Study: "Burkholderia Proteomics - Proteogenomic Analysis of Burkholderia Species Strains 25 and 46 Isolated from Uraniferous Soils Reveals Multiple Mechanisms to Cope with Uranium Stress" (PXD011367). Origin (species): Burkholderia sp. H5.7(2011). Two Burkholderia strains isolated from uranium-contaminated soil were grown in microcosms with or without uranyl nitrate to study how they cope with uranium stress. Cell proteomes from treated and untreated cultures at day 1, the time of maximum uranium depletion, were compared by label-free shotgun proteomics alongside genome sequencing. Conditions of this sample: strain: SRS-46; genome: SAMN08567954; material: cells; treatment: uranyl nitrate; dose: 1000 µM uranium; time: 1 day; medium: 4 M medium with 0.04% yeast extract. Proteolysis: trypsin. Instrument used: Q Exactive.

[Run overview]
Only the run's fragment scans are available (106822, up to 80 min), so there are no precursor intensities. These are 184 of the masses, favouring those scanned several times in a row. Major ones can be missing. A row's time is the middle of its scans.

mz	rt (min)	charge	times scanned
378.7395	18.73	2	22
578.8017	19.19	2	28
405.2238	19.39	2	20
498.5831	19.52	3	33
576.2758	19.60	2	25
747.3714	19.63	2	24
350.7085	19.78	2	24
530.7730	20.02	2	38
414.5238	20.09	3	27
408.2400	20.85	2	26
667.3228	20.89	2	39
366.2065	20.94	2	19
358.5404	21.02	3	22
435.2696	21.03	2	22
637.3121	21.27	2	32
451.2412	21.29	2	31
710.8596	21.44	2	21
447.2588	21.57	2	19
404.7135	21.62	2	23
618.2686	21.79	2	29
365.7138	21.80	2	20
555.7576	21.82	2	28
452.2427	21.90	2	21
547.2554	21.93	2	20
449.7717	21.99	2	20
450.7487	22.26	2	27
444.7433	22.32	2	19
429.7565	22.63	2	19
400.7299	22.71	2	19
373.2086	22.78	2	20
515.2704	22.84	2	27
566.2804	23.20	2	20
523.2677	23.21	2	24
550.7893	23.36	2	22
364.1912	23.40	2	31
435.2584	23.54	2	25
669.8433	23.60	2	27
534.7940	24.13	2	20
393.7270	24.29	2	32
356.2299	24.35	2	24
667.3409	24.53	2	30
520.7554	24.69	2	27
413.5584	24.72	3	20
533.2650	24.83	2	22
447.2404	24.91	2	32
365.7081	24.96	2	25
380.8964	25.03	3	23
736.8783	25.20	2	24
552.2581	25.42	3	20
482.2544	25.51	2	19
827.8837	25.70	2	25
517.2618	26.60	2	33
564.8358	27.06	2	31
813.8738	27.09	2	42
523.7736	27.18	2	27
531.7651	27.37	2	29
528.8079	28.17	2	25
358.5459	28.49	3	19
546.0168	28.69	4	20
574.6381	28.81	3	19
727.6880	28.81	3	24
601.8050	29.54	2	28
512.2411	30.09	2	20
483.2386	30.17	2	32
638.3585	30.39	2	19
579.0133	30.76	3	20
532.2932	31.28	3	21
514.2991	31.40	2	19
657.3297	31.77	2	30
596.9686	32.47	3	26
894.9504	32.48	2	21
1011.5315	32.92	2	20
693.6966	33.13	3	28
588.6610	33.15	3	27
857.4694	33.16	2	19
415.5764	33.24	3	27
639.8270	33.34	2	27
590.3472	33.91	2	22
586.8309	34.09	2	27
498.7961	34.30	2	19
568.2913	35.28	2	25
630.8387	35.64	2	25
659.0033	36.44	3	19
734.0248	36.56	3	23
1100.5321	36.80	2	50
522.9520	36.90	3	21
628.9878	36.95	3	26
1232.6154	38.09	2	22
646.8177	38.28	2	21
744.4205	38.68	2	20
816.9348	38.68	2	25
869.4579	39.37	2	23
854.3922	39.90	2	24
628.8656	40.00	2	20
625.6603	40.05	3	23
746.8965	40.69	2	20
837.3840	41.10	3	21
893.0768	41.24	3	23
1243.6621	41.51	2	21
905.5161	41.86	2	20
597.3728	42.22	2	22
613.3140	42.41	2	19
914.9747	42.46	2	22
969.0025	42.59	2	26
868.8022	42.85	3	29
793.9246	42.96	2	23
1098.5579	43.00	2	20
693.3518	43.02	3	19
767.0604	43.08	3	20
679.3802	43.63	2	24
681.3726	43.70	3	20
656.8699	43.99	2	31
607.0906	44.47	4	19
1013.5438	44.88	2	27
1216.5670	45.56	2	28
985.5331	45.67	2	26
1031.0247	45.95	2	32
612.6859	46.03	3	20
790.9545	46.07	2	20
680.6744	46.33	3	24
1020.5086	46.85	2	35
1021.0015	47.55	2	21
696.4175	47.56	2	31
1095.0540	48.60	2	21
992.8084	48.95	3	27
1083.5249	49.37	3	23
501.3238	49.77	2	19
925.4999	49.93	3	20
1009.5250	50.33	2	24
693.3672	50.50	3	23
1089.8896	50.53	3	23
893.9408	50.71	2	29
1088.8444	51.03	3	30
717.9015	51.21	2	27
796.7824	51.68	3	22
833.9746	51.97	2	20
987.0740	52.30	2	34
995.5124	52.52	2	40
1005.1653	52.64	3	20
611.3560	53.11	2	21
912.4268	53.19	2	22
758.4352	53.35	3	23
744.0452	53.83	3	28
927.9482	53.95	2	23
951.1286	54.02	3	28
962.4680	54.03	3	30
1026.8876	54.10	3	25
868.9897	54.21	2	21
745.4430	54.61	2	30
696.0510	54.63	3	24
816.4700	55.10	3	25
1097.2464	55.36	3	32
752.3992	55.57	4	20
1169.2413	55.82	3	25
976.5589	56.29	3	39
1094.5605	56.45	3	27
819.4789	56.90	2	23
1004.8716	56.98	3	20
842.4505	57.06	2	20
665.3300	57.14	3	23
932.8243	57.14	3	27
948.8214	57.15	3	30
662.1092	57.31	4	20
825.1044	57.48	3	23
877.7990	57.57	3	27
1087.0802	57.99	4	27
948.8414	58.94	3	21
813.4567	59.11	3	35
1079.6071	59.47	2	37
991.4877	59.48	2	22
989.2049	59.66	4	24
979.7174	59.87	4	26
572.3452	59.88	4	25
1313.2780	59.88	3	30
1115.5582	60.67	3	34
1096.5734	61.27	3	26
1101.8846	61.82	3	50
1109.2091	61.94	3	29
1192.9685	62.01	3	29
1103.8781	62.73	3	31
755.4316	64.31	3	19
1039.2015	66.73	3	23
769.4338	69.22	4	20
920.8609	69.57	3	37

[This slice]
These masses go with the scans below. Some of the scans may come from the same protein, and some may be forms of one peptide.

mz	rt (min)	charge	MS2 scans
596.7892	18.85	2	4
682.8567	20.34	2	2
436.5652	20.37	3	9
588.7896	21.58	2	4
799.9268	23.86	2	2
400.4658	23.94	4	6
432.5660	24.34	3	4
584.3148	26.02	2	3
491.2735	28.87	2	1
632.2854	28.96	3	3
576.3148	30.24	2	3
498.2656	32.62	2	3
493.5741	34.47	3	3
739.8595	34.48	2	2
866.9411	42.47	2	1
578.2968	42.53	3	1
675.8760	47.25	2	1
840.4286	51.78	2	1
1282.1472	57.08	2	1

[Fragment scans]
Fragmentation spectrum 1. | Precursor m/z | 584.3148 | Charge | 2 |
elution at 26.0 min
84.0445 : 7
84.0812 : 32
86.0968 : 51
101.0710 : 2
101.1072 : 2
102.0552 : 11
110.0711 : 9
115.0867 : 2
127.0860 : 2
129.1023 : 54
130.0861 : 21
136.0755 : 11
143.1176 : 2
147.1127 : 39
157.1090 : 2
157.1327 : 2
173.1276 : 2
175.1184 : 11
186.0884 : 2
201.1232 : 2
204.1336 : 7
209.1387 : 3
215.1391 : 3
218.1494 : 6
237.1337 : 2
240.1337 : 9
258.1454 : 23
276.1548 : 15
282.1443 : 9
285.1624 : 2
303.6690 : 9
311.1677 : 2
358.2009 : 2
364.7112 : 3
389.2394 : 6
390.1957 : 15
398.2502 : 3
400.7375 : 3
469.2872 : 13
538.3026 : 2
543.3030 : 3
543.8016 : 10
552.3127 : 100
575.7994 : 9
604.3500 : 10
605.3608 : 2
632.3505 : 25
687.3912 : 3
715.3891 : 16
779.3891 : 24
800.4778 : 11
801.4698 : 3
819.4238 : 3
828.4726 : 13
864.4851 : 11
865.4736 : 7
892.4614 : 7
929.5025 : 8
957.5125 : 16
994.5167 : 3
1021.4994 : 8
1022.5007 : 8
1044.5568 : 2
Fragment assignments: 147.1127 (y(1)); 276.1548 (y(2)); 389.2394 (y(3)); 285.1624 (b(2)); 398.2502 (b(3)); 469.2872 (b(4)); 632.3505 (b(5)); 779.3891 (b(6)); 390.1957 (b(6)²⁺); 892.4614 (b(7)); 129.1023 (y(1)-H2O); 130.0861 (y(1)-NH3); 258.1454 (y(2)-H2O); 715.3891 (b(6)-CH4SO); 828.4726 (b(7)-CH4SO); 957.5125 (b(8)-CH4SO); 552.3127 (p-CH4SO²⁺); 575.7994 (p-NH3²⁺); 84.0445 (Imm-E-H2O); 84.0812 (Imm-K-NH3); 86.0968 (Imm-L/I); 101.0710 (Imm-Q); 101.1072 (Imm-K); 102.0552 (Imm-E); 136.0755 (Imm-Y)
ID: RQLAYM(ox)IEK
Probability: 99%
From: Small ribosomal subunit protein bS6 (rpsF, A0A105FX36, Burkholderia ubonensis)

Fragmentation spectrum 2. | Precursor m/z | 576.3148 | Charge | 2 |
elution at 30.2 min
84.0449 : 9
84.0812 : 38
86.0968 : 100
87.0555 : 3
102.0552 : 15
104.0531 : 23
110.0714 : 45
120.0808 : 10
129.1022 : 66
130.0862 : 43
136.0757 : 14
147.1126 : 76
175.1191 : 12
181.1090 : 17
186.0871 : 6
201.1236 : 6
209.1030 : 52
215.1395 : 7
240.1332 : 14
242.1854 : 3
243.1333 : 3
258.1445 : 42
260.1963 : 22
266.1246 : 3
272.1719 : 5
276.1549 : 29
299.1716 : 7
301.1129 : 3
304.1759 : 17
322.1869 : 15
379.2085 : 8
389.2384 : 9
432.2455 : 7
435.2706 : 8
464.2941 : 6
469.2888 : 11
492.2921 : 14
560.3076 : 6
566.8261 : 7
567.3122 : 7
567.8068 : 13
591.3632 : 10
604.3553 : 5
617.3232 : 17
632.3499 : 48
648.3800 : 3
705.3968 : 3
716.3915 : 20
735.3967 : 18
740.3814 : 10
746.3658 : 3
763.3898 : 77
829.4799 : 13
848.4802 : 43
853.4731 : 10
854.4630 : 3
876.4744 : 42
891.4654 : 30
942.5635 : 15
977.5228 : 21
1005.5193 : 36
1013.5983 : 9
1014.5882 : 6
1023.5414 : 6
Against scan 1, the neutral mass is about 16.00 Da lighter. The peaks in common include that scan's b(4), b(5), y(1), y(2) and y(3). Moved by the same mass: that scan's b(6) to 763.3898, b(7) to 876.4744.
Fragment assignments: 147.1126 (y(1)); 276.1549 (y(2)); 389.2384 (y(3)); 469.2888 (b(4)); 632.3499 (b(5)); 763.3898 (b(6)); 876.4744 (b(7)); 1005.5193 (b(8)); 129.1022 (y(1)-H2O); 130.0862 (y(1)-NH3); 258.1445 (y(2)-H2O); 746.3658 (b(6)-NH3); 604.3553 (a(5)); 735.3967 (a(6)); 848.4802 (a(7)); 977.5228 (a(8)); 567.3122 (p-H2O²⁺); 567.8068 (p-NH3²⁺); 215.1395 (internal IE-CO); 243.1333 (internal IE); 84.0449 (Imm-E-H2O); 84.0812 (Imm-K-NH3); 86.0968 (Imm-L/I); 102.0552 (Imm-E); 104.0531 (Imm-M); 136.0757 (Imm-Y)
ID: RQLAYMIEK
Probability: 99%
From: Small ribosomal subunit protein bS6 (rpsF, A0A105FX36, Burkholderia ubonensis)

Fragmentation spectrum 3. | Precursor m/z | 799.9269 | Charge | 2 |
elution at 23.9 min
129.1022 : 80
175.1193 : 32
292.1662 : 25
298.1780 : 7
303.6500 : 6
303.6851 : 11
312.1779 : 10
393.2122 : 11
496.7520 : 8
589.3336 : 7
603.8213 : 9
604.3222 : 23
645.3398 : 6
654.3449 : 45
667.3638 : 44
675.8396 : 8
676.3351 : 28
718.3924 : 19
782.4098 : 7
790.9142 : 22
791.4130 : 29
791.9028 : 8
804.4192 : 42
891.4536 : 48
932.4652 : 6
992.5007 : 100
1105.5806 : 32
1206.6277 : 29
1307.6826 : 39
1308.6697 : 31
Fragment assignments: 175.1193 (y(1)); 312.1779 (y(2)); 667.3638 (y(6)); 804.4192 (y(7)); 891.4536 (y(8)); 992.5007 (y(9)); 496.7520 (y(9)²⁺); 1105.5806 (y(10)); 1206.6277 (y(11)); 603.8213 (y(11)²⁺); 1307.6826 (y(12)); 654.3449 (y(12)²⁺); 718.3924 (y(13)²⁺); 292.1662 (b(2)); 393.2122 (b(3)); 645.3398 (y(12)-H2O²⁺); 589.3336 (b(5)-H2O); 790.9142 (p-H2O²⁺); 791.4130 (p-NH3²⁺)
ID: YKTTITSHGGQIHR
Probability: 99%
From: Small ribosomal subunit protein bS6 (rpsF, A0A105FX36, Burkholderia ubonensis)

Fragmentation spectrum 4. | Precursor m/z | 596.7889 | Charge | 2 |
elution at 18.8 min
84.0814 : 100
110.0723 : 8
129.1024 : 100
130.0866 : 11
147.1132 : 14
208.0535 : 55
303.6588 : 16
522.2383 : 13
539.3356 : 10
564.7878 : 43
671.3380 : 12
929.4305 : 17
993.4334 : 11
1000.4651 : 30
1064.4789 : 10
Fragment assignments: 147.1132 (y(1)); 522.2383 (y(4)); 993.4334 (y(9)); 1064.4789 (y(10)); 671.3380 (b(7)); 129.1024 (y(1)-H2O); 130.0866 (y(1)-NH3); 564.7878 (p-CH4SO²⁺); 84.0814 (Imm-K-NH3)
ID: KAETGPSPM(ox)MK
Probability: 50%
Other candidates: KAETGPSPMM(ox)K (40%)
Localization is not certain.
From: Small ribosomal subunit protein bS6 (rpsF, A0A105FX36, Burkholderia ubonensis)

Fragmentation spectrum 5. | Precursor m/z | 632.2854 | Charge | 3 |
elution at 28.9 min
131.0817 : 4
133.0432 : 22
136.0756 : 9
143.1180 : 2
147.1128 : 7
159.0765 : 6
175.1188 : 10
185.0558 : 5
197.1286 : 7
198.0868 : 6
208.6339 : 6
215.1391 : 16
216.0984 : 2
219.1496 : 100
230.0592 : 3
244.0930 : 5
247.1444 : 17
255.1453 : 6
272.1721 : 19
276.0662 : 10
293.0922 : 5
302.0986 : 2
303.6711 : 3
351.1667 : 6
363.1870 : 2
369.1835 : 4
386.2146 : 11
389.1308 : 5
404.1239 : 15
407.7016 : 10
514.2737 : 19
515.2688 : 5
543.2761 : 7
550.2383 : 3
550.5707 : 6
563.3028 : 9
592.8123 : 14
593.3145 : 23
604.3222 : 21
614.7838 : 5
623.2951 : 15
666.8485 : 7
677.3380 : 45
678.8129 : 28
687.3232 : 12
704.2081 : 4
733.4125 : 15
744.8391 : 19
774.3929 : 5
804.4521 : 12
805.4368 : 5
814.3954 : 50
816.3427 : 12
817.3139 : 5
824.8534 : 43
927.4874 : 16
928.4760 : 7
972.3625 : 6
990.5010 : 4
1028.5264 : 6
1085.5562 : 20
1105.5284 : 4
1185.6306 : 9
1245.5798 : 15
Fragment assignments: 175.1188 (y(1)); 272.1721 (y(2)); 386.2146 (y(3)); 514.2737 (y(4)); 677.3380 (y(5)); 814.3954 (y(6)); 407.7016 (y(6)²⁺); 927.4874 (y(7)); 1028.5264 (y(8)); 1085.5562 (y(9)); 543.2761 (y(9)²⁺); 1245.5798 (y(10)); 623.2951 (y(10)²⁺); 687.3232 (y(11)²⁺); 744.8391 (y(12)²⁺); 824.8534 (y(13)²⁺); 550.2383 (y(13)³⁺); 247.1444 (b(2)); 255.1453 (y(2)-NH3); 614.7838 (y(10)-NH3²⁺); 678.8129 (y(11)-NH3²⁺); 816.3427 (y(13)-NH3²⁺); 219.1496 (a(2)); 131.0817 (internal GT-CO); 159.0765 (internal GT); 197.1286 (internal TI-H2O); 215.1391 (internal TI); 216.0984 (internal DQ-CO); 244.0930 (internal DQ); 276.0662 (internal C(cam)D); 404.1239 (internal C(cam)DQ); 133.0432 (Imm-C(cam)); 136.0756 (Imm-Y)
ID: FVC(cam)DQC(cam)GTIHYQNPR
Probability: 99%
From: ADP-ribose pyrophosphatase (WK53_27005, A0AAW3NEJ0, Burkholderia ubonensis)

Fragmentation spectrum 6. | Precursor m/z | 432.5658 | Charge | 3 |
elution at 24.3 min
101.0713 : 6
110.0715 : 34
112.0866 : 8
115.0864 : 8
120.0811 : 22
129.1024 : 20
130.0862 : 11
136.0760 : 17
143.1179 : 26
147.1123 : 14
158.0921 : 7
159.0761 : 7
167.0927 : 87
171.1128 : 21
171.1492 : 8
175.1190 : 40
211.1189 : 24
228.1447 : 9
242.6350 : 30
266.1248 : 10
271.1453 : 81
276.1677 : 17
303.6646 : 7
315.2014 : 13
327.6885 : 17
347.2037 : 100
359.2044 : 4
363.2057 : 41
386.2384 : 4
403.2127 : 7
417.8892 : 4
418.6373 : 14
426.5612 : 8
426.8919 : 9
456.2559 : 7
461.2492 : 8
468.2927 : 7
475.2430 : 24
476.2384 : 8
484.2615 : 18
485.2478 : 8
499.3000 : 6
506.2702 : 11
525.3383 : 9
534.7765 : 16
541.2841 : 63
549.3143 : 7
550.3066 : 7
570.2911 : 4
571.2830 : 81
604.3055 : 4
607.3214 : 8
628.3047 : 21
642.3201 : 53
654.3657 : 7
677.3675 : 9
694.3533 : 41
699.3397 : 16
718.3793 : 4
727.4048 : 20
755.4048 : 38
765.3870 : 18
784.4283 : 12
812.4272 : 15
Fragment assignments: 175.1190 (y(1)); 276.1677 (y(2)); 347.2037 (y(3)); 541.2841 (y(5)); 755.4048 (b(9)); 475.2430 (b(11)²⁺); 158.0921 (y(1)-NH3); 115.0864 (a(2)); 727.4048 (a(9)); 426.5612 (p-H2O³⁺); 426.8919 (p-NH3³⁺); 266.1248 (internal HGA); 101.0713 (Imm-Q); 110.0715 (Imm-H); 112.0866 (Imm-R-NH3)
ID: AAQASGAVVHGATR
Probability: 65%
Other candidates: AAQASGAVVGHATR (25%)
The order of two neighbouring residues is in doubt.
From: FAD-binding oxidoreductase (E3D37_22680, A0AAX2RMW3, Burkholderia cepacia), if the peptide is right
Further peaks fit a co-eluting peptide: VASTFSPR (2+, m/z 432.73): 171.1128 (b(2)); 359.2044 (y(3)); 506.2702 (y(4)); 607.3214 (y(5)); 694.3533 (y(6)); 765.3870 (y(7))

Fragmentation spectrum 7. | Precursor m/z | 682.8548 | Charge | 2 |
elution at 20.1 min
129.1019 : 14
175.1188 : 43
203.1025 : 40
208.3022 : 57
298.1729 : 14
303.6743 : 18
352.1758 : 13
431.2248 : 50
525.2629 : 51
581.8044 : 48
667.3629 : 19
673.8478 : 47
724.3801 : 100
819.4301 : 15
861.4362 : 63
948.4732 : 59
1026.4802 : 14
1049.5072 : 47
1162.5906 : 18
Fragment assignments: 175.1188 (y(1)); 667.3629 (y(5)); 724.3801 (y(6)); 861.4362 (y(7)); 431.2248 (y(7)²⁺); 948.4732 (y(8)); 1049.5072 (y(9)); 525.2629 (y(9)²⁺); 1162.5906 (y(10)); 581.8044 (y(10)²⁺); 203.1025 (b(2)); 352.1758 (y(2)-NH3); 298.1729 (b(3)-H2O); 673.8478 (p-H2O²⁺)
ID: TTITSHGGQIH(cam)R
Probability: 70%
From: Small ribosomal subunit protein bS6 (rpsF, A0A105FX36, Burkholderia ubonensis), if the peptide is right

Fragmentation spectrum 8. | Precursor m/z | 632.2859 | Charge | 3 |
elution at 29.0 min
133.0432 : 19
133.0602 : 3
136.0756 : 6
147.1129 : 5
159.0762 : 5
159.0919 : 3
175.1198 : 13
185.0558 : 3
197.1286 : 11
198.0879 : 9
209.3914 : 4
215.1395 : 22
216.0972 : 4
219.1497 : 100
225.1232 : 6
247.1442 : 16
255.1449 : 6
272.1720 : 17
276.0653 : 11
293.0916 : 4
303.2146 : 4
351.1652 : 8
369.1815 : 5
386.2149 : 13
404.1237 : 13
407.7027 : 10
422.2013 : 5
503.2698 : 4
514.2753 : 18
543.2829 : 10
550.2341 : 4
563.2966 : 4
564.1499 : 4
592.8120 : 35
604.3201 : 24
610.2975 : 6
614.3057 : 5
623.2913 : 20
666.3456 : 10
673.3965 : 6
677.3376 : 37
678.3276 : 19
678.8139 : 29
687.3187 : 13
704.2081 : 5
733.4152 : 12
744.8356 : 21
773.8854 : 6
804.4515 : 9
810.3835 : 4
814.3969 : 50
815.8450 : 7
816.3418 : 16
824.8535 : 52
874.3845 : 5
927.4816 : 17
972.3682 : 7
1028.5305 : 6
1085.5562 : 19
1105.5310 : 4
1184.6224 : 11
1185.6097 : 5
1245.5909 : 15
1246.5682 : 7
Same precursor as scan 5 and at about the same time. Recurring here: that scan's y(9), y(9)²⁺, y(10), y(10)²⁺, y(11)²⁺, y(12)²⁺, y(13)²⁺ and y(13)³⁺.
Fragment assignments: 175.1198 (y(1)); 272.1720 (y(2)); 386.2149 (y(3)); 514.2753 (y(4)); 677.3376 (y(5)); 814.3969 (y(6)); 407.7027 (y(6)²⁺); 927.4816 (y(7)); 1028.5305 (y(8)); 1085.5562 (y(9)); 543.2829 (y(9)²⁺); 1245.5909 (y(10)); 623.2913 (y(10)²⁺); 687.3187 (y(11)²⁺); 744.8356 (y(12)²⁺); 824.8535 (y(13)²⁺); 550.2341 (y(13)³⁺); 874.3845 (y(14)²⁺); 247.1442 (b(2)); 255.1449 (y(2)-NH3); 678.8139 (y(11)-NH3²⁺); 815.8450 (y(13)-H2O²⁺); 816.3418 (y(13)-NH3²⁺); 219.1497 (a(2)); 159.0762 (internal GT); 197.1286 (internal TI-H2O); 215.1395 (internal TI); 276.0653 (internal C(cam)D); 404.1237 (internal C(cam)DQ); 133.0432 (Imm-C(cam)); 136.0756 (Imm-Y)
ID: FVC(cam)DQC(cam)GTIHYQNPR
Probability: 99%
From: ADP-ribose pyrophosphatase (WK53_27005, A0AAW3NEJ0, Burkholderia ubonensis)

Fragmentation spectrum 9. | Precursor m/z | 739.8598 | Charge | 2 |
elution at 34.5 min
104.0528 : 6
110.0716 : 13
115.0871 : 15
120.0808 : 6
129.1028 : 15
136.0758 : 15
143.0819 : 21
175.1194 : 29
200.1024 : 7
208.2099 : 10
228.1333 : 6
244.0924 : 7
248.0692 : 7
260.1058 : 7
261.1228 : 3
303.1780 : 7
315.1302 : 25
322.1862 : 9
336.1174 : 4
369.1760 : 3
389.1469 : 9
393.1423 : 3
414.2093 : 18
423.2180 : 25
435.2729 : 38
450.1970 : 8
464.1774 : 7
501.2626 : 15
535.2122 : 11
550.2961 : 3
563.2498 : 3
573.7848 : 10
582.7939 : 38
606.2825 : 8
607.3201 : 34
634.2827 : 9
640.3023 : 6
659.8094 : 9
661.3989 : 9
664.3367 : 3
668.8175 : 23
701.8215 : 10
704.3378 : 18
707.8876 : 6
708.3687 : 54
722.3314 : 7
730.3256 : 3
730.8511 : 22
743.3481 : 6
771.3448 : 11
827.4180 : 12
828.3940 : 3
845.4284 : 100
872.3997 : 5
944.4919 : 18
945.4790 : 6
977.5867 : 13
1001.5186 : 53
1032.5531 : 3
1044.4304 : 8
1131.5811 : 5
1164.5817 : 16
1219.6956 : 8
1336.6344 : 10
Fragment assignments: 175.1194 (y(1)); 322.1862 (y(2)); 435.2729 (y(3)); 550.2961 (y(4)); 607.3201 (y(5)); 708.3687 (y(6)); 845.4284 (y(7)); 423.2180 (y(7)²⁺); 944.4919 (y(8)); 1001.5186 (y(9)); 501.2626 (y(9)²⁺); 1164.5817 (y(10)); 582.7939 (y(10)²⁺); 640.3023 (y(11)²⁺); 1336.6344 (y(12)); 668.8175 (y(12)²⁺); 704.3378 (y(13)²⁺); 143.0819 (b(2)); 200.1024 (b(3)); 315.1302 (b(4)); 535.2122 (b(6)); 634.2827 (b(7)); 771.3448 (b(8)); 872.3997 (b(9)); 1044.4304 (b(11)); 827.4180 (y(7)-H2O); 828.3940 (y(7)-NH3); 414.2093 (y(7)-H2O²⁺); 573.7848 (y(10)-H2O²⁺); 659.8094 (y(12)-H2O²⁺); 115.0871 (a(2)); 743.3481 (a(8)); 730.8511 (p-H2O²⁺); 244.0924 (internal AGD); 336.1174 (internal GDY); 393.1423 (internal GDYG); 110.0716 (Imm-H); 120.0808 (Imm-F); 136.0758 (Imm-Y)
ID: AAGDYGVHTGDIFR
Probability: 99%
From: ADP-ribose pyrophosphatase (WK53_27005, A0AAW3NEJ0, Burkholderia ubonensis)

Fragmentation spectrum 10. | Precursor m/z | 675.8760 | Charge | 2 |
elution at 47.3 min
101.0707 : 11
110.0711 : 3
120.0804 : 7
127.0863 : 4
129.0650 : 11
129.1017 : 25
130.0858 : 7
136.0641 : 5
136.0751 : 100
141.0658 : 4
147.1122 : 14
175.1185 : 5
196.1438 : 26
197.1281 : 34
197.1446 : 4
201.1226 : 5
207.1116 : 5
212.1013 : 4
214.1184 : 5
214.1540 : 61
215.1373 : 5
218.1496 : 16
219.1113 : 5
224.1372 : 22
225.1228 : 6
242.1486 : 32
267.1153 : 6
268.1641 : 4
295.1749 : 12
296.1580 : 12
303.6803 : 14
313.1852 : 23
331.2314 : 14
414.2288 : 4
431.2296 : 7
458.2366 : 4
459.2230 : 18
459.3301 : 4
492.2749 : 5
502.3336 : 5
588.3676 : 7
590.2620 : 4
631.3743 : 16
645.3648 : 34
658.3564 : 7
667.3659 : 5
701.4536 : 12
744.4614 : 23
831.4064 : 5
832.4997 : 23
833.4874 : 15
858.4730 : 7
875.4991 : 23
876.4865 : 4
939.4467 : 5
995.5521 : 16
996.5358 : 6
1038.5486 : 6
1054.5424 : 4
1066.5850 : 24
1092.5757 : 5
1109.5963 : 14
Fragment assignments: 147.1122 (y(1)); 218.1496 (y(2)); 331.2314 (y(3)); 502.3336 (y(4)); 631.3743 (y(5)); 744.4614 (y(6)); 875.4991 (y(7)); 1038.5486 (y(8)); 1109.5963 (y(9)); 242.1486 (b(2)); 313.1852 (b(3)); 129.1017 (y(1)-H2O); 130.0858 (y(1)-NH3); 201.1226 (y(2)-NH3); 858.4730 (y(7)-NH3); 1092.5757 (y(9)-NH3); 224.1372 (b(2)-H2O); 225.1228 (b(2)-NH3); 295.1749 (b(3)-H2O); 296.1580 (b(3)-NH3); 458.2366 (b(4)-H2O); 459.2230 (b(4)-NH3); 590.2620 (b(5)-NH3); 831.4064 (b(7)-H2O); 101.0707 (a(1)); 214.1540 (a(2)); 667.3659 (p-NH3²⁺); 136.0751 (Imm-Y)
ID: QLAYMIEK(carb)LAK
Probability: 90%
From: Small ribosomal subunit protein bS6 (rpsF, A0A105FX36, Burkholderia ubonensis)

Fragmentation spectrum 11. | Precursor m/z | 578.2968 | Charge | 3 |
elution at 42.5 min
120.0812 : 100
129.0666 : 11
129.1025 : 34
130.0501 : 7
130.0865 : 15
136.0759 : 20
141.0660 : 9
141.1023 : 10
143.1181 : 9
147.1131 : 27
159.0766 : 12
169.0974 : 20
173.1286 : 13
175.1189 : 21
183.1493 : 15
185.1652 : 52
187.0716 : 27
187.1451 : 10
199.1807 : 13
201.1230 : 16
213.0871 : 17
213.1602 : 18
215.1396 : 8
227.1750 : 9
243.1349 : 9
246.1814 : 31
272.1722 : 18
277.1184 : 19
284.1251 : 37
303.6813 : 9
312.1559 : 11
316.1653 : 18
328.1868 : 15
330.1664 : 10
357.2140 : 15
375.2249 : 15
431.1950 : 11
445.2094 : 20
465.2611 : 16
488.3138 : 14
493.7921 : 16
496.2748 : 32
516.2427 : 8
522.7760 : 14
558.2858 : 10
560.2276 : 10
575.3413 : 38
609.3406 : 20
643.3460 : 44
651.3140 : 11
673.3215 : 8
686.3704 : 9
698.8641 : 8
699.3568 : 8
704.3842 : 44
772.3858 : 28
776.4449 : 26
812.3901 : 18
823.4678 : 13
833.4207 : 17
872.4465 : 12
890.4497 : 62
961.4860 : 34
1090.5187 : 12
Fragment assignments: 147.1131 (y(1)); 246.1814 (y(2)); 375.2249 (y(3)); 488.3138 (y(4)); 575.3413 (y(5)); 704.3842 (y(6)); 833.4207 (y(7)); 890.4497 (y(8)); 961.4860 (y(9)); 1090.5187 (y(10)); 213.1602 (b(2)); 328.1868 (b(3)); 496.2748 (b(5)); 643.3460 (b(6)); 772.3858 (b(7)); 129.1025 (y(1)-H2O); 130.0865 (y(1)-NH3); 357.2140 (y(3)-H2O); 686.3704 (y(6)-H2O); 185.1652 (a(2)); 129.0666 (internal AG); 141.1023 (internal PA-CO); 159.0766 (internal GE-CO); 169.0974 (internal PA); 173.1286 (internal SL-CO); 187.0716 (internal GE); 201.1230 (internal SL); 213.0871 (internal DP); 215.1396 (internal LE-CO); 243.1349 (internal LE); 277.1184 (internal FE); 284.1251 (internal DPA); 312.1559 (internal VDP); 316.1653 (internal PAF); 330.1664 (internal ESL); 431.1950 (internal DPAF); 445.2094 (internal PAFE); 516.2427 (internal PAFEA); 120.0812 (Imm-F)
ID: LVDPAFEAGEESLEVK
Probability: 99%
From: ADP-ribose pyrophosphatase (WK53_27005, A0AAW3NEJ0, Burkholderia ubonensis)

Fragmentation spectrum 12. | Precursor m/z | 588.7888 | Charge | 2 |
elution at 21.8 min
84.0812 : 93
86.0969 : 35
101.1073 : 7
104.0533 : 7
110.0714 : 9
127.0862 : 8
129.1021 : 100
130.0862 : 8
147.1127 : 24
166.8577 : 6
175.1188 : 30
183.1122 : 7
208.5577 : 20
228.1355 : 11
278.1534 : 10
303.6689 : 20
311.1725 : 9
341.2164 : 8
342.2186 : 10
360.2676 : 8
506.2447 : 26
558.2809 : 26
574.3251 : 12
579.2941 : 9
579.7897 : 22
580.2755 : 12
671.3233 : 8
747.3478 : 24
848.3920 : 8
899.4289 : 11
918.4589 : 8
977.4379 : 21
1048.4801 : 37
Fragment assignments: 147.1127 (y(1)); 278.1534 (y(2)); 506.2447 (y(4)); 747.3478 (y(7)); 848.3920 (y(8)); 977.4379 (y(9)); 1048.4801 (y(10)); 671.3233 (b(7)); 899.4289 (b(9)); 129.1021 (y(1)-H2O); 130.0862 (y(1)-NH3); 183.1122 (b(2)-NH3); 311.1725 (b(3)-H2O); 101.1073 (a(1)); 579.7897 (p-H2O²⁺); 580.2755 (p-NH3²⁺); 84.0812 (Imm-K-NH3); 104.0533 (Imm-M)
ID: KAETGPSPMMK
Probability: 99%
From: Small ribosomal subunit protein bS6 (rpsF, A0A105FX36, Burkholderia ubonensis)

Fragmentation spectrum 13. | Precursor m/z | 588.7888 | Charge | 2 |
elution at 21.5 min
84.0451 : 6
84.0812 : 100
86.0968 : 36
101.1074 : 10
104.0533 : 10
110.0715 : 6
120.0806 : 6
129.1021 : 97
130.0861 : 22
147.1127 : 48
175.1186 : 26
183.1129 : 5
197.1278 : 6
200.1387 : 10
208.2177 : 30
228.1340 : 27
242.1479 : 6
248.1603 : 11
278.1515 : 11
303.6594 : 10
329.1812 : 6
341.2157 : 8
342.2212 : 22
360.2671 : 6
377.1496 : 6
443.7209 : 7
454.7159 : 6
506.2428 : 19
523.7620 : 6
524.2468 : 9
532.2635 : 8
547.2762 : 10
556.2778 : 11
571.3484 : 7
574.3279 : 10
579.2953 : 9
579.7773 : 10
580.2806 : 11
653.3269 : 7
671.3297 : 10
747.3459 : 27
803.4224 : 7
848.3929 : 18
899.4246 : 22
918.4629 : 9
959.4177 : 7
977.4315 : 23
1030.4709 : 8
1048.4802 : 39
Same precursor as scan 12 and at about the same time. Shared peaks include scan 12's b(9), y(1), y(2), y(4), y(7), y(8), y(9) and y(10).
Fragment assignments: 147.1127 (y(1)); 278.1515 (y(2)); 506.2428 (y(4)); 747.3459 (y(7)); 848.3929 (y(8)); 977.4315 (y(9)); 1048.4802 (y(10)); 200.1387 (b(2)); 329.1812 (b(3)); 671.3297 (b(7)); 899.4246 (b(9)); 1030.4709 (b(10)); 129.1021 (y(1)-H2O); 130.0861 (y(1)-NH3); 959.4177 (y(9)-H2O); 183.1129 (b(2)-NH3); 653.3269 (b(7)-H2O); 101.1074 (a(1)); 579.7773 (p-H2O²⁺); 580.2806 (p-NH3²⁺); 84.0451 (Imm-E-H2O); 84.0812 (Imm-K-NH3); 104.0533 (Imm-M)
ID: KAETGPSPMMK
Probability: 99%
From: Small ribosomal subunit protein bS6 (rpsF, A0A105FX36, Burkholderia ubonensis)

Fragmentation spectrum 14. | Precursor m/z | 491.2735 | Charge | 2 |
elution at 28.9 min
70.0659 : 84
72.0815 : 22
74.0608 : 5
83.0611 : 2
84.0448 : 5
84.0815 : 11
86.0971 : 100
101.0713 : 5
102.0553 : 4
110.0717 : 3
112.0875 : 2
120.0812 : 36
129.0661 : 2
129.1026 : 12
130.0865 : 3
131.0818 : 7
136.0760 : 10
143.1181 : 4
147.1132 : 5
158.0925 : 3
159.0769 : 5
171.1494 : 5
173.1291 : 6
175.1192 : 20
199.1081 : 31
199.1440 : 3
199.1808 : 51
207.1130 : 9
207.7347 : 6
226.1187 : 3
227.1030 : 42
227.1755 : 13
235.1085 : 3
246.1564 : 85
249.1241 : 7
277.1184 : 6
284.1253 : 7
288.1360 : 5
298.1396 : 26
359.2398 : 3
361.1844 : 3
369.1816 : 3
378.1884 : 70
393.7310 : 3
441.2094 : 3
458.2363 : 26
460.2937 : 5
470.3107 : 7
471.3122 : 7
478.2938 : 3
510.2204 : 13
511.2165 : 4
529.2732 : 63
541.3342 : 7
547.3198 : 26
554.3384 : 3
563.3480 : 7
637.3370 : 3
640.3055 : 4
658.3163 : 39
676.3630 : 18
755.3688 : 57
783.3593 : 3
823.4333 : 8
Fragment assignments: 175.1192 (y(1)); 246.1564 (y(2)); 361.1844 (y(3)); 458.2363 (y(4)); 529.2732 (y(5)); 658.3163 (y(6)); 755.3688 (y(7)); 378.1884 (y(7)²⁺); 227.1755 (b(2)); 158.0925 (y(1)-NH3); 441.2094 (y(4)-NH3); 640.3055 (y(6)-H2O); 369.1816 (y(7)-H2O²⁺); 199.1808 (a(2)); 199.1081 (internal PE-CO); 227.1030 (internal PE); 284.1253 (internal APD); 298.1396 (internal PEA); 510.2204 (internal PEAPD); 70.0659 (Imm-P); 84.0448 (Imm-E-H2O); 86.0971 (Imm-L/I); 102.0553 (Imm-E); 112.0875 (Imm-R-NH3)
ID: LLPEAPDAR
Probability: 99%
From: Glutathione S-transferase (WT26_09680, A0A1B4PQS5, Burkholderia cepacia)
Further peaks fit a co-eluting peptide: ASFESTALR (2+, m/z 491.25): 159.0769 (b(2)); 359.2398 (y(3)); 547.3198 (y(5)); 676.3630 (y(6)); 823.4333 (y(7))

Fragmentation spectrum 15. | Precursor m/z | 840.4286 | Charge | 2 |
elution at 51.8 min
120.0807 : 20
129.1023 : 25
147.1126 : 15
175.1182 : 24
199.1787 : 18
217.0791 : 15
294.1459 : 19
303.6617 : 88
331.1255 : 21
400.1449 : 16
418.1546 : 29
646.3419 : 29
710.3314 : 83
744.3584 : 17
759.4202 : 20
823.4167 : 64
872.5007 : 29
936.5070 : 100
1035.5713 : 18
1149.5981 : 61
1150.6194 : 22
Fragment assignments: no ion series assigned
ID: unidentified

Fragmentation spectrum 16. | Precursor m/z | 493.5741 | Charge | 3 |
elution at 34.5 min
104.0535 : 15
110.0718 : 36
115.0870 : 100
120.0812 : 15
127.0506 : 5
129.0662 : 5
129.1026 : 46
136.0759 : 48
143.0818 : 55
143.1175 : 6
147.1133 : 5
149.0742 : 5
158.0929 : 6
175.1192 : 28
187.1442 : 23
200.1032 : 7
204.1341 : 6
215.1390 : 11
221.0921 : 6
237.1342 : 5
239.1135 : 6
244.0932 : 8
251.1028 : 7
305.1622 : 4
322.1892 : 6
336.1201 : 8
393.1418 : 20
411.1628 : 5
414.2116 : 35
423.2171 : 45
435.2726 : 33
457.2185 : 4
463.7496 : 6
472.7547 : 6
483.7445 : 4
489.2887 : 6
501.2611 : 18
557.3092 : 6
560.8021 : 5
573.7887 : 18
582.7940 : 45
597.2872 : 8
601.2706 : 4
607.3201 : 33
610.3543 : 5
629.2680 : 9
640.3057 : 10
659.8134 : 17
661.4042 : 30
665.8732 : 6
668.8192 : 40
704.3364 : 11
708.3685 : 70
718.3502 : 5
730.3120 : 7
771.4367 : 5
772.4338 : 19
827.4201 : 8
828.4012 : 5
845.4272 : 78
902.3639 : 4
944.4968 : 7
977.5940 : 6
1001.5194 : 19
Same neutral mass as scan 9, at another charge and at about the same time. Shared peaks include that scan's y(7)²⁺, y(8), y(9), y(9)²⁺, y(10)²⁺, y(11)²⁺, y(12)²⁺ and y(13)²⁺.
Fragment assignments: 175.1192 (y(1)); 322.1892 (y(2)); 435.2726 (y(3)); 607.3201 (y(5)); 708.3685 (y(6)); 845.4272 (y(7)); 423.2171 (y(7)²⁺); 944.4968 (y(8)); 472.7547 (y(8)²⁺); 1001.5194 (y(9)); 501.2611 (y(9)²⁺); 582.7940 (y(10)²⁺); 640.3057 (y(11)²⁺); 668.8192 (y(12)²⁺); 704.3364 (y(13)²⁺); 143.0818 (b(2)); 200.1032 (b(3)); 158.0929 (y(1)-NH3); 305.1622 (y(2)-NH3); 827.4201 (y(7)-H2O); 828.4012 (y(7)-NH3); 414.2116 (y(7)-H2O²⁺); 463.7496 (y(8)-H2O²⁺); 573.7887 (y(10)-H2O²⁺); 659.8134 (y(12)-H2O²⁺); 115.0870 (a(2)); 129.0662 (internal AG); 221.0921 (internal YG); 237.1342 (internal VH); 239.1135 (internal HT); 244.0932 (internal AGD); 336.1201 (internal GDY); 393.1418 (internal GDYG); 411.1628 (internal HTGD); 457.2185 (internal YGVH); 110.0718 (Imm-H); 120.0812 (Imm-F); 136.0759 (Imm-Y)
ID: AAGDYGVHTGDIFR
Probability: 99%
From: ADP-ribose pyrophosphatase (WK53_27005, A0AAW3NEJ0, Burkholderia ubonensis)

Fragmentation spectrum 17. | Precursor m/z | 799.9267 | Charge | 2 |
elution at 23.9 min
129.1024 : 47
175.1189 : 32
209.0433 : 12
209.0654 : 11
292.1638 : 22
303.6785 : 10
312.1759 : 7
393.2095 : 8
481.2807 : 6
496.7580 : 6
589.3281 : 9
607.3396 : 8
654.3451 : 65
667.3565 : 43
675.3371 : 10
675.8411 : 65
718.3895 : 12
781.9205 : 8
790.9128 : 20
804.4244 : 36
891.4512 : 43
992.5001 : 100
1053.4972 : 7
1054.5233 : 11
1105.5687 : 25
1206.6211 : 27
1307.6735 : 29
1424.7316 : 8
Same precursor as scan 3 and at about the same time. The peaks in common include scan 3's y(8), y(9), y(9)²⁺, y(10), y(11), y(12), y(12)²⁺ and y(13)²⁺.
Fragment assignments: 175.1189 (y(1)); 312.1759 (y(2)); 667.3565 (y(6)); 804.4244 (y(7)); 891.4512 (y(8)); 992.5001 (y(9)); 496.7580 (y(9)²⁺); 1105.5687 (y(10)); 1206.6211 (y(11)); 1307.6735 (y(12)); 654.3451 (y(12)²⁺); 718.3895 (y(13)²⁺); 292.1638 (b(2)); 393.2095 (b(3)); 607.3396 (b(5)); 1424.7316 (b(13)); 589.3281 (b(5)-H2O); 790.9128 (p-H2O²⁺)
ID: YKTTITSHGGQIHR
Probability: 99%
From: Small ribosomal subunit protein bS6 (rpsF, A0A105FX36, Burkholderia ubonensis)

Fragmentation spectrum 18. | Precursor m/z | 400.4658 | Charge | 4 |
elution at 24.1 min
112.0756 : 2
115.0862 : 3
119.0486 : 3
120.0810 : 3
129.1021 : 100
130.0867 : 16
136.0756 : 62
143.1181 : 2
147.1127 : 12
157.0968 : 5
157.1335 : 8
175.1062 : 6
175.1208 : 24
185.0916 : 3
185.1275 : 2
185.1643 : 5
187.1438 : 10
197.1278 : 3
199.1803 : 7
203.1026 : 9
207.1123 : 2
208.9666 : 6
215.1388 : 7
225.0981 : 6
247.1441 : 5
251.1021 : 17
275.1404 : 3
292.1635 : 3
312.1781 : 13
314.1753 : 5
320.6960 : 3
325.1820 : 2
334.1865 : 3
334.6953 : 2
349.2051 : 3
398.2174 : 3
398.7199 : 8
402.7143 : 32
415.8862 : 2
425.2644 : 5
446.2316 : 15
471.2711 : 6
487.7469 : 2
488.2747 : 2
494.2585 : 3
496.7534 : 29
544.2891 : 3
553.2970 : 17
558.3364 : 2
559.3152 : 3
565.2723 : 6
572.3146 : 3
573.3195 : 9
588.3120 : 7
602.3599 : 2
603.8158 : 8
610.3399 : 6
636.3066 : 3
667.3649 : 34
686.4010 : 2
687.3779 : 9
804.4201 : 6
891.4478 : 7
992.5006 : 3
Same neutral mass as scan 17, in a different charge state and at about the same time. The peaks in common include scan 17's b(2), y(1), y(2), y(6), y(7), y(8), y(9) and y(9)²⁺.
Fragment assignments: 175.1208 (y(1)); 312.1781 (y(2)); 425.2644 (y(3)); 610.3399 (y(5)); 667.3649 (y(6)); 334.1865 (y(6)²⁺); 804.4201 (y(7)); 402.7143 (y(7)²⁺); 891.4478 (y(8)); 446.2316 (y(8)²⁺); 992.5006 (y(9)); 496.7534 (y(9)²⁺); 553.2970 (y(10)²⁺); 603.8158 (y(11)²⁺); 292.1635 (b(2)); 494.2585 (b(4)); 398.2174 (b(7)²⁺); 487.7469 (y(9)-H2O²⁺); 544.2891 (y(10)-H2O²⁺); 275.1404 (b(2)-NH3); 175.1062 (internal TT-CO); 185.0916 (internal TT-H2O); 187.1438 (internal TI-CO); 197.1278 (internal TI-H2O); 203.1026 (internal TT); 215.1388 (internal TI); 225.0981 (internal SH); 136.0756 (Imm-Y)
ID: YKTTITSHGGQIHR
Probability: 99%
From: Small ribosomal subunit protein bS6 (rpsF, A0A105FX36, Burkholderia ubonensis)

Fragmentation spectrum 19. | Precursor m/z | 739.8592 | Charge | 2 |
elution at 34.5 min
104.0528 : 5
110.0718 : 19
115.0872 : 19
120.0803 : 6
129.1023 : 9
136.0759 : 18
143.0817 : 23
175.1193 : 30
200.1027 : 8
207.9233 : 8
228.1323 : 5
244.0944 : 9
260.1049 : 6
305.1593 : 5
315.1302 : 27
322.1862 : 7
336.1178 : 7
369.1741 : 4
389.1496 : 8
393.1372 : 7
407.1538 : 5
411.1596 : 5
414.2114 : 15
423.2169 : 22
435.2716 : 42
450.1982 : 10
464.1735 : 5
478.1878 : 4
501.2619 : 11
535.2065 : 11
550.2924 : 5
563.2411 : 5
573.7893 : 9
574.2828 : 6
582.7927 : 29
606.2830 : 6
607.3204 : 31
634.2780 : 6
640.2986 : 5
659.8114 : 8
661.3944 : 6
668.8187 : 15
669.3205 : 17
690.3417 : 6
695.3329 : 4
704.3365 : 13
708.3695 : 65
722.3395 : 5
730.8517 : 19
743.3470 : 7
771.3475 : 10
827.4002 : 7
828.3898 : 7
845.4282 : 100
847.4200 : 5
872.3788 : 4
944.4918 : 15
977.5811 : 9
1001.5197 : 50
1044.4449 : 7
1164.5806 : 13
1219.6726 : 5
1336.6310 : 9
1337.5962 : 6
The same precursor as scan 9 and at about the same time. Shared peaks include scan 9's y(8), y(9), y(9)²⁺, y(10), y(10)²⁺, y(12), y(12)²⁺ and y(13)²⁺.
Fragment assignments: 175.1193 (y(1)); 322.1862 (y(2)); 435.2716 (y(3)); 550.2924 (y(4)); 607.3204 (y(5)); 708.3695 (y(6)); 845.4282 (y(7)); 423.2169 (y(7)²⁺); 944.4918 (y(8)); 1001.5197 (y(9)); 501.2619 (y(9)²⁺); 1164.5806 (y(10)); 582.7927 (y(10)²⁺); 1336.6310 (y(12)); 668.8187 (y(12)²⁺); 704.3365 (y(13)²⁺); 143.0817 (b(2)); 200.1027 (b(3)); 315.1302 (b(4)); 478.1878 (b(5)); 634.2780 (b(7)); 771.3475 (b(8)); 1044.4449 (b(11)); 305.1593 (y(2)-NH3); 414.2114 (y(7)-H2O²⁺); 573.7893 (y(10)-H2O²⁺); 574.2828 (y(10)-NH3²⁺); 659.8114 (y(12)-H2O²⁺); 695.3329 (y(13)-H2O²⁺); 115.0872 (a(2)); 450.1982 (a(5)); 743.3470 (a(8)); 730.8517 (p-H2O²⁺); 244.0944 (internal AGD); 336.1178 (internal GDY); 407.1538 (internal AGDY); 411.1596 (internal HTGD); 110.0718 (Imm-H); 120.0803 (Imm-F); 136.0759 (Imm-Y); 669.3205 (y(12)²⁺ 13C)
ID: AAGDYGVHTGDIFR
Probability: 99%
From: ADP-ribose pyrophosphatase (WK53_27005, A0AAW3NEJ0, Burkholderia ubonensis)

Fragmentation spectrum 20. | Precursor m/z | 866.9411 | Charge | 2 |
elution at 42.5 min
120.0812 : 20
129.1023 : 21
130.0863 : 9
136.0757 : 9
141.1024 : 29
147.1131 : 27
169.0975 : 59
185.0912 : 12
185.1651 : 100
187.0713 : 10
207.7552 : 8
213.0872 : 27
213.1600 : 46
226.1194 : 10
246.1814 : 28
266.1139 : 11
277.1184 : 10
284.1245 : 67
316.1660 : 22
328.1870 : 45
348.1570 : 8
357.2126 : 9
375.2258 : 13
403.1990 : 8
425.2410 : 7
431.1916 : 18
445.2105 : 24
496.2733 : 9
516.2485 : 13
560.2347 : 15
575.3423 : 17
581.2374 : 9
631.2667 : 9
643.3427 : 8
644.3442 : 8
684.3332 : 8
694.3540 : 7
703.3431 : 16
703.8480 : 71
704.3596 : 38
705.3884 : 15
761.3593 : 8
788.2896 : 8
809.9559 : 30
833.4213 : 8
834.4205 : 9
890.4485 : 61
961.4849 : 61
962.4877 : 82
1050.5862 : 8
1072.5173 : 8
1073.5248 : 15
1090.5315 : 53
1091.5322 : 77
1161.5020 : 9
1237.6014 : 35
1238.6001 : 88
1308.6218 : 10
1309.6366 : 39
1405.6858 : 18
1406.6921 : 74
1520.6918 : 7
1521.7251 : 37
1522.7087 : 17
The same neutral mass as scan 11, in a different charge state and at about the same time. Shared peaks include that scan's y(1), y(2), y(3), y(5), y(7), y(8), y(9) and y(10).
Fragment assignments: 147.1131 (y(1)); 246.1814 (y(2)); 375.2258 (y(3)); 575.3423 (y(5)); 833.4213 (y(7)); 890.4485 (y(8)); 961.4849 (y(9)); 1090.5315 (y(10)); 1237.6014 (y(11)); 1308.6218 (y(12)); 1405.6858 (y(13)); 703.3431 (y(13)²⁺); 1520.6918 (y(14)); 213.1600 (b(2)); 328.1870 (b(3)); 425.2410 (b(4)); 496.2733 (b(5)); 643.3427 (b(6)); 129.1023 (y(1)-H2O); 130.0863 (y(1)-NH3); 357.2126 (y(3)-H2O); 1072.5173 (y(10)-H2O); 694.3540 (y(13)-H2O²⁺); 185.1651 (a(2)); 284.1245 (internal DPA); 316.1660 (internal PAF); 348.1570 (internal AFE); 431.1916 (internal DPAF); 445.2105 (internal PAFE); 516.2485 (internal PAFEA); 120.0812 (Imm-F)
ID: LVDPAFEAGEESLEVK
Probability: 99%
From: ADP-ribose pyrophosphatase (WK53_27005, A0AAW3NEJ0, Burkholderia ubonensis)

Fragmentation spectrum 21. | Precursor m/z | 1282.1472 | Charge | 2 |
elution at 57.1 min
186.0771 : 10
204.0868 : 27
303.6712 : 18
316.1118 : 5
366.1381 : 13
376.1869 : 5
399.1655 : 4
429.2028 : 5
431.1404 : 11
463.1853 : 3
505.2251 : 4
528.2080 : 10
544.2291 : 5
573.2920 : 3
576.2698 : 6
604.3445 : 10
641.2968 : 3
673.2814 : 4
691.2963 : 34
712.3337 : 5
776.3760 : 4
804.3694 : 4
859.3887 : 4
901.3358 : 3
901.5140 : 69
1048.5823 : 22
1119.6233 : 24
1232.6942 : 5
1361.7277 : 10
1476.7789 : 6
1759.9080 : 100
Fragment assignments: 604.3445 (y(5)); 901.5140 (y(8)); 1048.5823 (y(9)); 1119.6233 (y(10)); 1232.6942 (y(11)); 1361.7277 (y(12)); 1476.7789 (y(13)); 1759.9080 (y(15)); 376.1869 (b(3)); 505.2251 (b(4)); 576.2698 (b(5)); 691.2963 (b(6)); 804.3694 (b(7)); 673.2814 (b(6)-H2O); 399.1655 (internal PWD); 429.2028 (internal EADI); 431.1404 (internal DEAD); 463.1853 (internal FDEA); 528.2080 (internal PWDE); 641.2968 (internal PWDEI); 712.3337 (internal PWDEIA)
ID: LFDEADIPWDEIAFPTVSQTLR
Probability: 99%
From: ADP-ribose pyrophosphatase (WK53_27005, A0AAW3NEJ0, Burkholderia ubonensis)

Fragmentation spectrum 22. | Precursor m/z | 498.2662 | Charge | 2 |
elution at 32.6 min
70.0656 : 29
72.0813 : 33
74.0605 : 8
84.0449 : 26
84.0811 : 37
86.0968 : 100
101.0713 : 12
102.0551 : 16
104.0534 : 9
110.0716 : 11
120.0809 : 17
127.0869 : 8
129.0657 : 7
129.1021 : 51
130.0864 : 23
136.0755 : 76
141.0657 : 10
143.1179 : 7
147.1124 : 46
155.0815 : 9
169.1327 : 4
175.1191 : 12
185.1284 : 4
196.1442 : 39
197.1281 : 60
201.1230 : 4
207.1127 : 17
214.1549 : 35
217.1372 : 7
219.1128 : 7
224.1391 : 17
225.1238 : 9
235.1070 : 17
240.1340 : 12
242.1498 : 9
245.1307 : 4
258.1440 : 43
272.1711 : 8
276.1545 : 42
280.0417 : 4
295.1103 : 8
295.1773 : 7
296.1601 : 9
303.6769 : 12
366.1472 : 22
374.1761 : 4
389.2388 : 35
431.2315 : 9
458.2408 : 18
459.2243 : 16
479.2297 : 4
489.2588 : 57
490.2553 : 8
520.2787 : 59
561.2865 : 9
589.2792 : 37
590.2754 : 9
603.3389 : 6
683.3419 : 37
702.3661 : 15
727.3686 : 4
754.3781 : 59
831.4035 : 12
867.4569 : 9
Compared with scan 2, the neutral mass is about 156.10 Da lighter. Recurring here: scan 2's y(1), y(2) and y(3).
Fragment assignments: 147.1124 (y(1)); 276.1545 (y(2)); 389.2388 (y(3)); 520.2787 (y(4)); 683.3419 (y(5)); 754.3781 (y(6)); 867.4569 (y(7)); 242.1498 (b(2)); 129.1021 (y(1)-H2O); 130.0864 (y(1)-NH3); 258.1440 (y(2)-H2O); 224.1391 (b(2)-H2O); 225.1238 (b(2)-NH3); 295.1773 (b(3)-H2O); 296.1601 (b(3)-NH3); 458.2408 (b(4)-H2O); 459.2243 (b(4)-NH3); 589.2792 (b(5)-H2O); 702.3661 (b(6)-H2O); 831.4035 (b(7)-H2O); 101.0713 (a(1)); 214.1549 (a(2)); 489.2588 (p-H2O²⁺); 185.1284 (internal LA); 207.1127 (internal AY-CO); 217.1372 (internal MI-CO); 235.1070 (internal AY); 245.1307 (internal MI); 295.1103 (internal YM); 366.1472 (internal AYM); 374.1761 (internal MIE); 479.2297 (internal LAYM); 84.0449 (Imm-E-H2O); 84.0811 (Imm-K-NH3); 86.0968 (Imm-L/I); 102.0551 (Imm-E); 104.0534 (Imm-M); 136.0755 (Imm-Y)
ID: QLAYMIEK
Probability: 99%
From: Small ribosomal subunit protein bS6 (rpsF, A0A105FX36, Burkholderia ubonensis)

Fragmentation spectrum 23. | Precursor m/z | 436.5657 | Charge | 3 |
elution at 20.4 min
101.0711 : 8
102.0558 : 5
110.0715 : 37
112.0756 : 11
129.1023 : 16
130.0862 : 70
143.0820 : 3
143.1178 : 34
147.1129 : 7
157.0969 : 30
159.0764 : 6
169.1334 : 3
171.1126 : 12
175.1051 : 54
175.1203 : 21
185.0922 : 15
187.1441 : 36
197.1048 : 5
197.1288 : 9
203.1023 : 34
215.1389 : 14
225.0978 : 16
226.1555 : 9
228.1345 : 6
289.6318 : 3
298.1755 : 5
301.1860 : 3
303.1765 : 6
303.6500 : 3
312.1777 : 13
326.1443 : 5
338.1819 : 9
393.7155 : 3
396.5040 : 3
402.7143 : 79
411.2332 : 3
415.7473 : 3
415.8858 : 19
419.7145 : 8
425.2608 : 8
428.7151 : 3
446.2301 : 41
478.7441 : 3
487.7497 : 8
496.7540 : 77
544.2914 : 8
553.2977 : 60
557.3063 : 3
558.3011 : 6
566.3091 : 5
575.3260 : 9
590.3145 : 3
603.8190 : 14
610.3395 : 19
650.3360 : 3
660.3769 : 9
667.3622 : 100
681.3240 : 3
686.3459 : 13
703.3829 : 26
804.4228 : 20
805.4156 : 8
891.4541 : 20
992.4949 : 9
Compared with scan 18, this peptide measures about 291.16 Da lighter. The peaks in common include scan 18's y(7), y(7)²⁺, y(8), y(8)²⁺, y(9), y(9)²⁺, y(10)²⁺ and y(11)²⁺. Shifted by that mass: that scan's b(4) to 203.1023 (b(2) here).
Fragment assignments: 175.1203 (y(1)); 312.1777 (y(2)); 425.2608 (y(3)); 610.3395 (y(5)); 667.3622 (y(6)); 804.4228 (y(7)); 402.7143 (y(7)²⁺); 891.4541 (y(8)); 446.2301 (y(8)²⁺); 992.4949 (y(9)); 496.7540 (y(9)²⁺); 553.2977 (y(10)²⁺); 603.8190 (y(11)²⁺); 203.1023 (b(2)); 650.3360 (y(6)-NH3); 487.7497 (y(9)-H2O²⁺); 544.2914 (y(10)-H2O²⁺); 185.0922 (b(2)-H2O); 298.1755 (b(3)-H2O); 175.1051 (a(2)); 187.1441 (internal TI-CO); 197.1048 (internal SH-CO); 197.1288 (internal TI-H2O); 215.1389 (internal TI); 225.0978 (internal SH); 326.1443 (internal TSH); 101.0711 (Imm-Q); 110.0715 (Imm-H)
ID: TTITSHGGQIHR
Probability: 99%
From: Small ribosomal subunit protein bS6 (rpsF, A0A105FX36, Burkholderia ubonensis)

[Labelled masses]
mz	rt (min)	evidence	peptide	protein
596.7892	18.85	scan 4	KAETGPSPM(ox)MK (site uncertain)	rpsF
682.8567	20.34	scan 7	TTITSHGGQIH(cam)R (uncertain)	rpsF, if the peptide is right
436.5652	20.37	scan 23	TTITSHGGQIHR	rpsF
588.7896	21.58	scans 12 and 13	KAETGPSPMMK	rpsF
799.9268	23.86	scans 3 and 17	YKTTITSHGGQIHR	rpsF
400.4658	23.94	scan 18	YKTTITSHGGQIHR	rpsF
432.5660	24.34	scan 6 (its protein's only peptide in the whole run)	AAQASGAVVHGATR (uncertain)	FAD-binding oxidoreductase (A0AAX2RMW3), if the peptide is right (rests on one peptide)
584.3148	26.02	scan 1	RQLAYM(ox)IEK	rpsF
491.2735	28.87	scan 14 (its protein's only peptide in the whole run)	LLPEAPDAR	Glutathione S-transferase (A0A1B4PQS5) (rests on one peptide)
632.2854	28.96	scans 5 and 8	FVC(cam)DQC(cam)GTIHYQNPR	ADP-ribose pyrophosphatase (A0AAW3NEJ0)
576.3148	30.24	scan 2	RQLAYMIEK	rpsF
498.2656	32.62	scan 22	QLAYMIEK	rpsF
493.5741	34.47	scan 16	AAGDYGVHTGDIFR	ADP-ribose pyrophosphatase (A0AAW3NEJ0)
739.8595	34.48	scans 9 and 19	AAGDYGVHTGDIFR	ADP-ribose pyrophosphatase (A0AAW3NEJ0)
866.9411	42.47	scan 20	LVDPAFEAGEESLEVK	ADP-ribose pyrophosphatase (A0AAW3NEJ0)
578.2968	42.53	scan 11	LVDPAFEAGEESLEVK	ADP-ribose pyrophosphatase (A0AAW3NEJ0)
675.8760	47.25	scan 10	QLAYMIEK(carb)LAK	rpsF
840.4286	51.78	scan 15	unknown	-
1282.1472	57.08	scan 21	LFDEADIPWDEIAFPTVSQTLR	ADP-ribose pyrophosphatase (A0AAW3NEJ0)

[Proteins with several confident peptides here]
- Scans 1, 2, 3, 4, 10, 12, 13, 17, 18, 22 and 23: 6 peptides of Small ribosomal subunit protein bS6 (rpsF, A0A105FX36, Burkholderia ubonensis). These scans cover residues 25-38, 45-56 and 94-104 of its 124 residues. Scan 7 may belong here too.
- Scans 5, 8, 9, 11, 16, 19, 20 and 21: 4 peptides of ADP-ribose pyrophosphatase (WK53_27005, A0AAW3NEJ0, Burkholderia ubonensis). These scans cover residues 24-38, 119-156 and 163-176 of its 181 residues.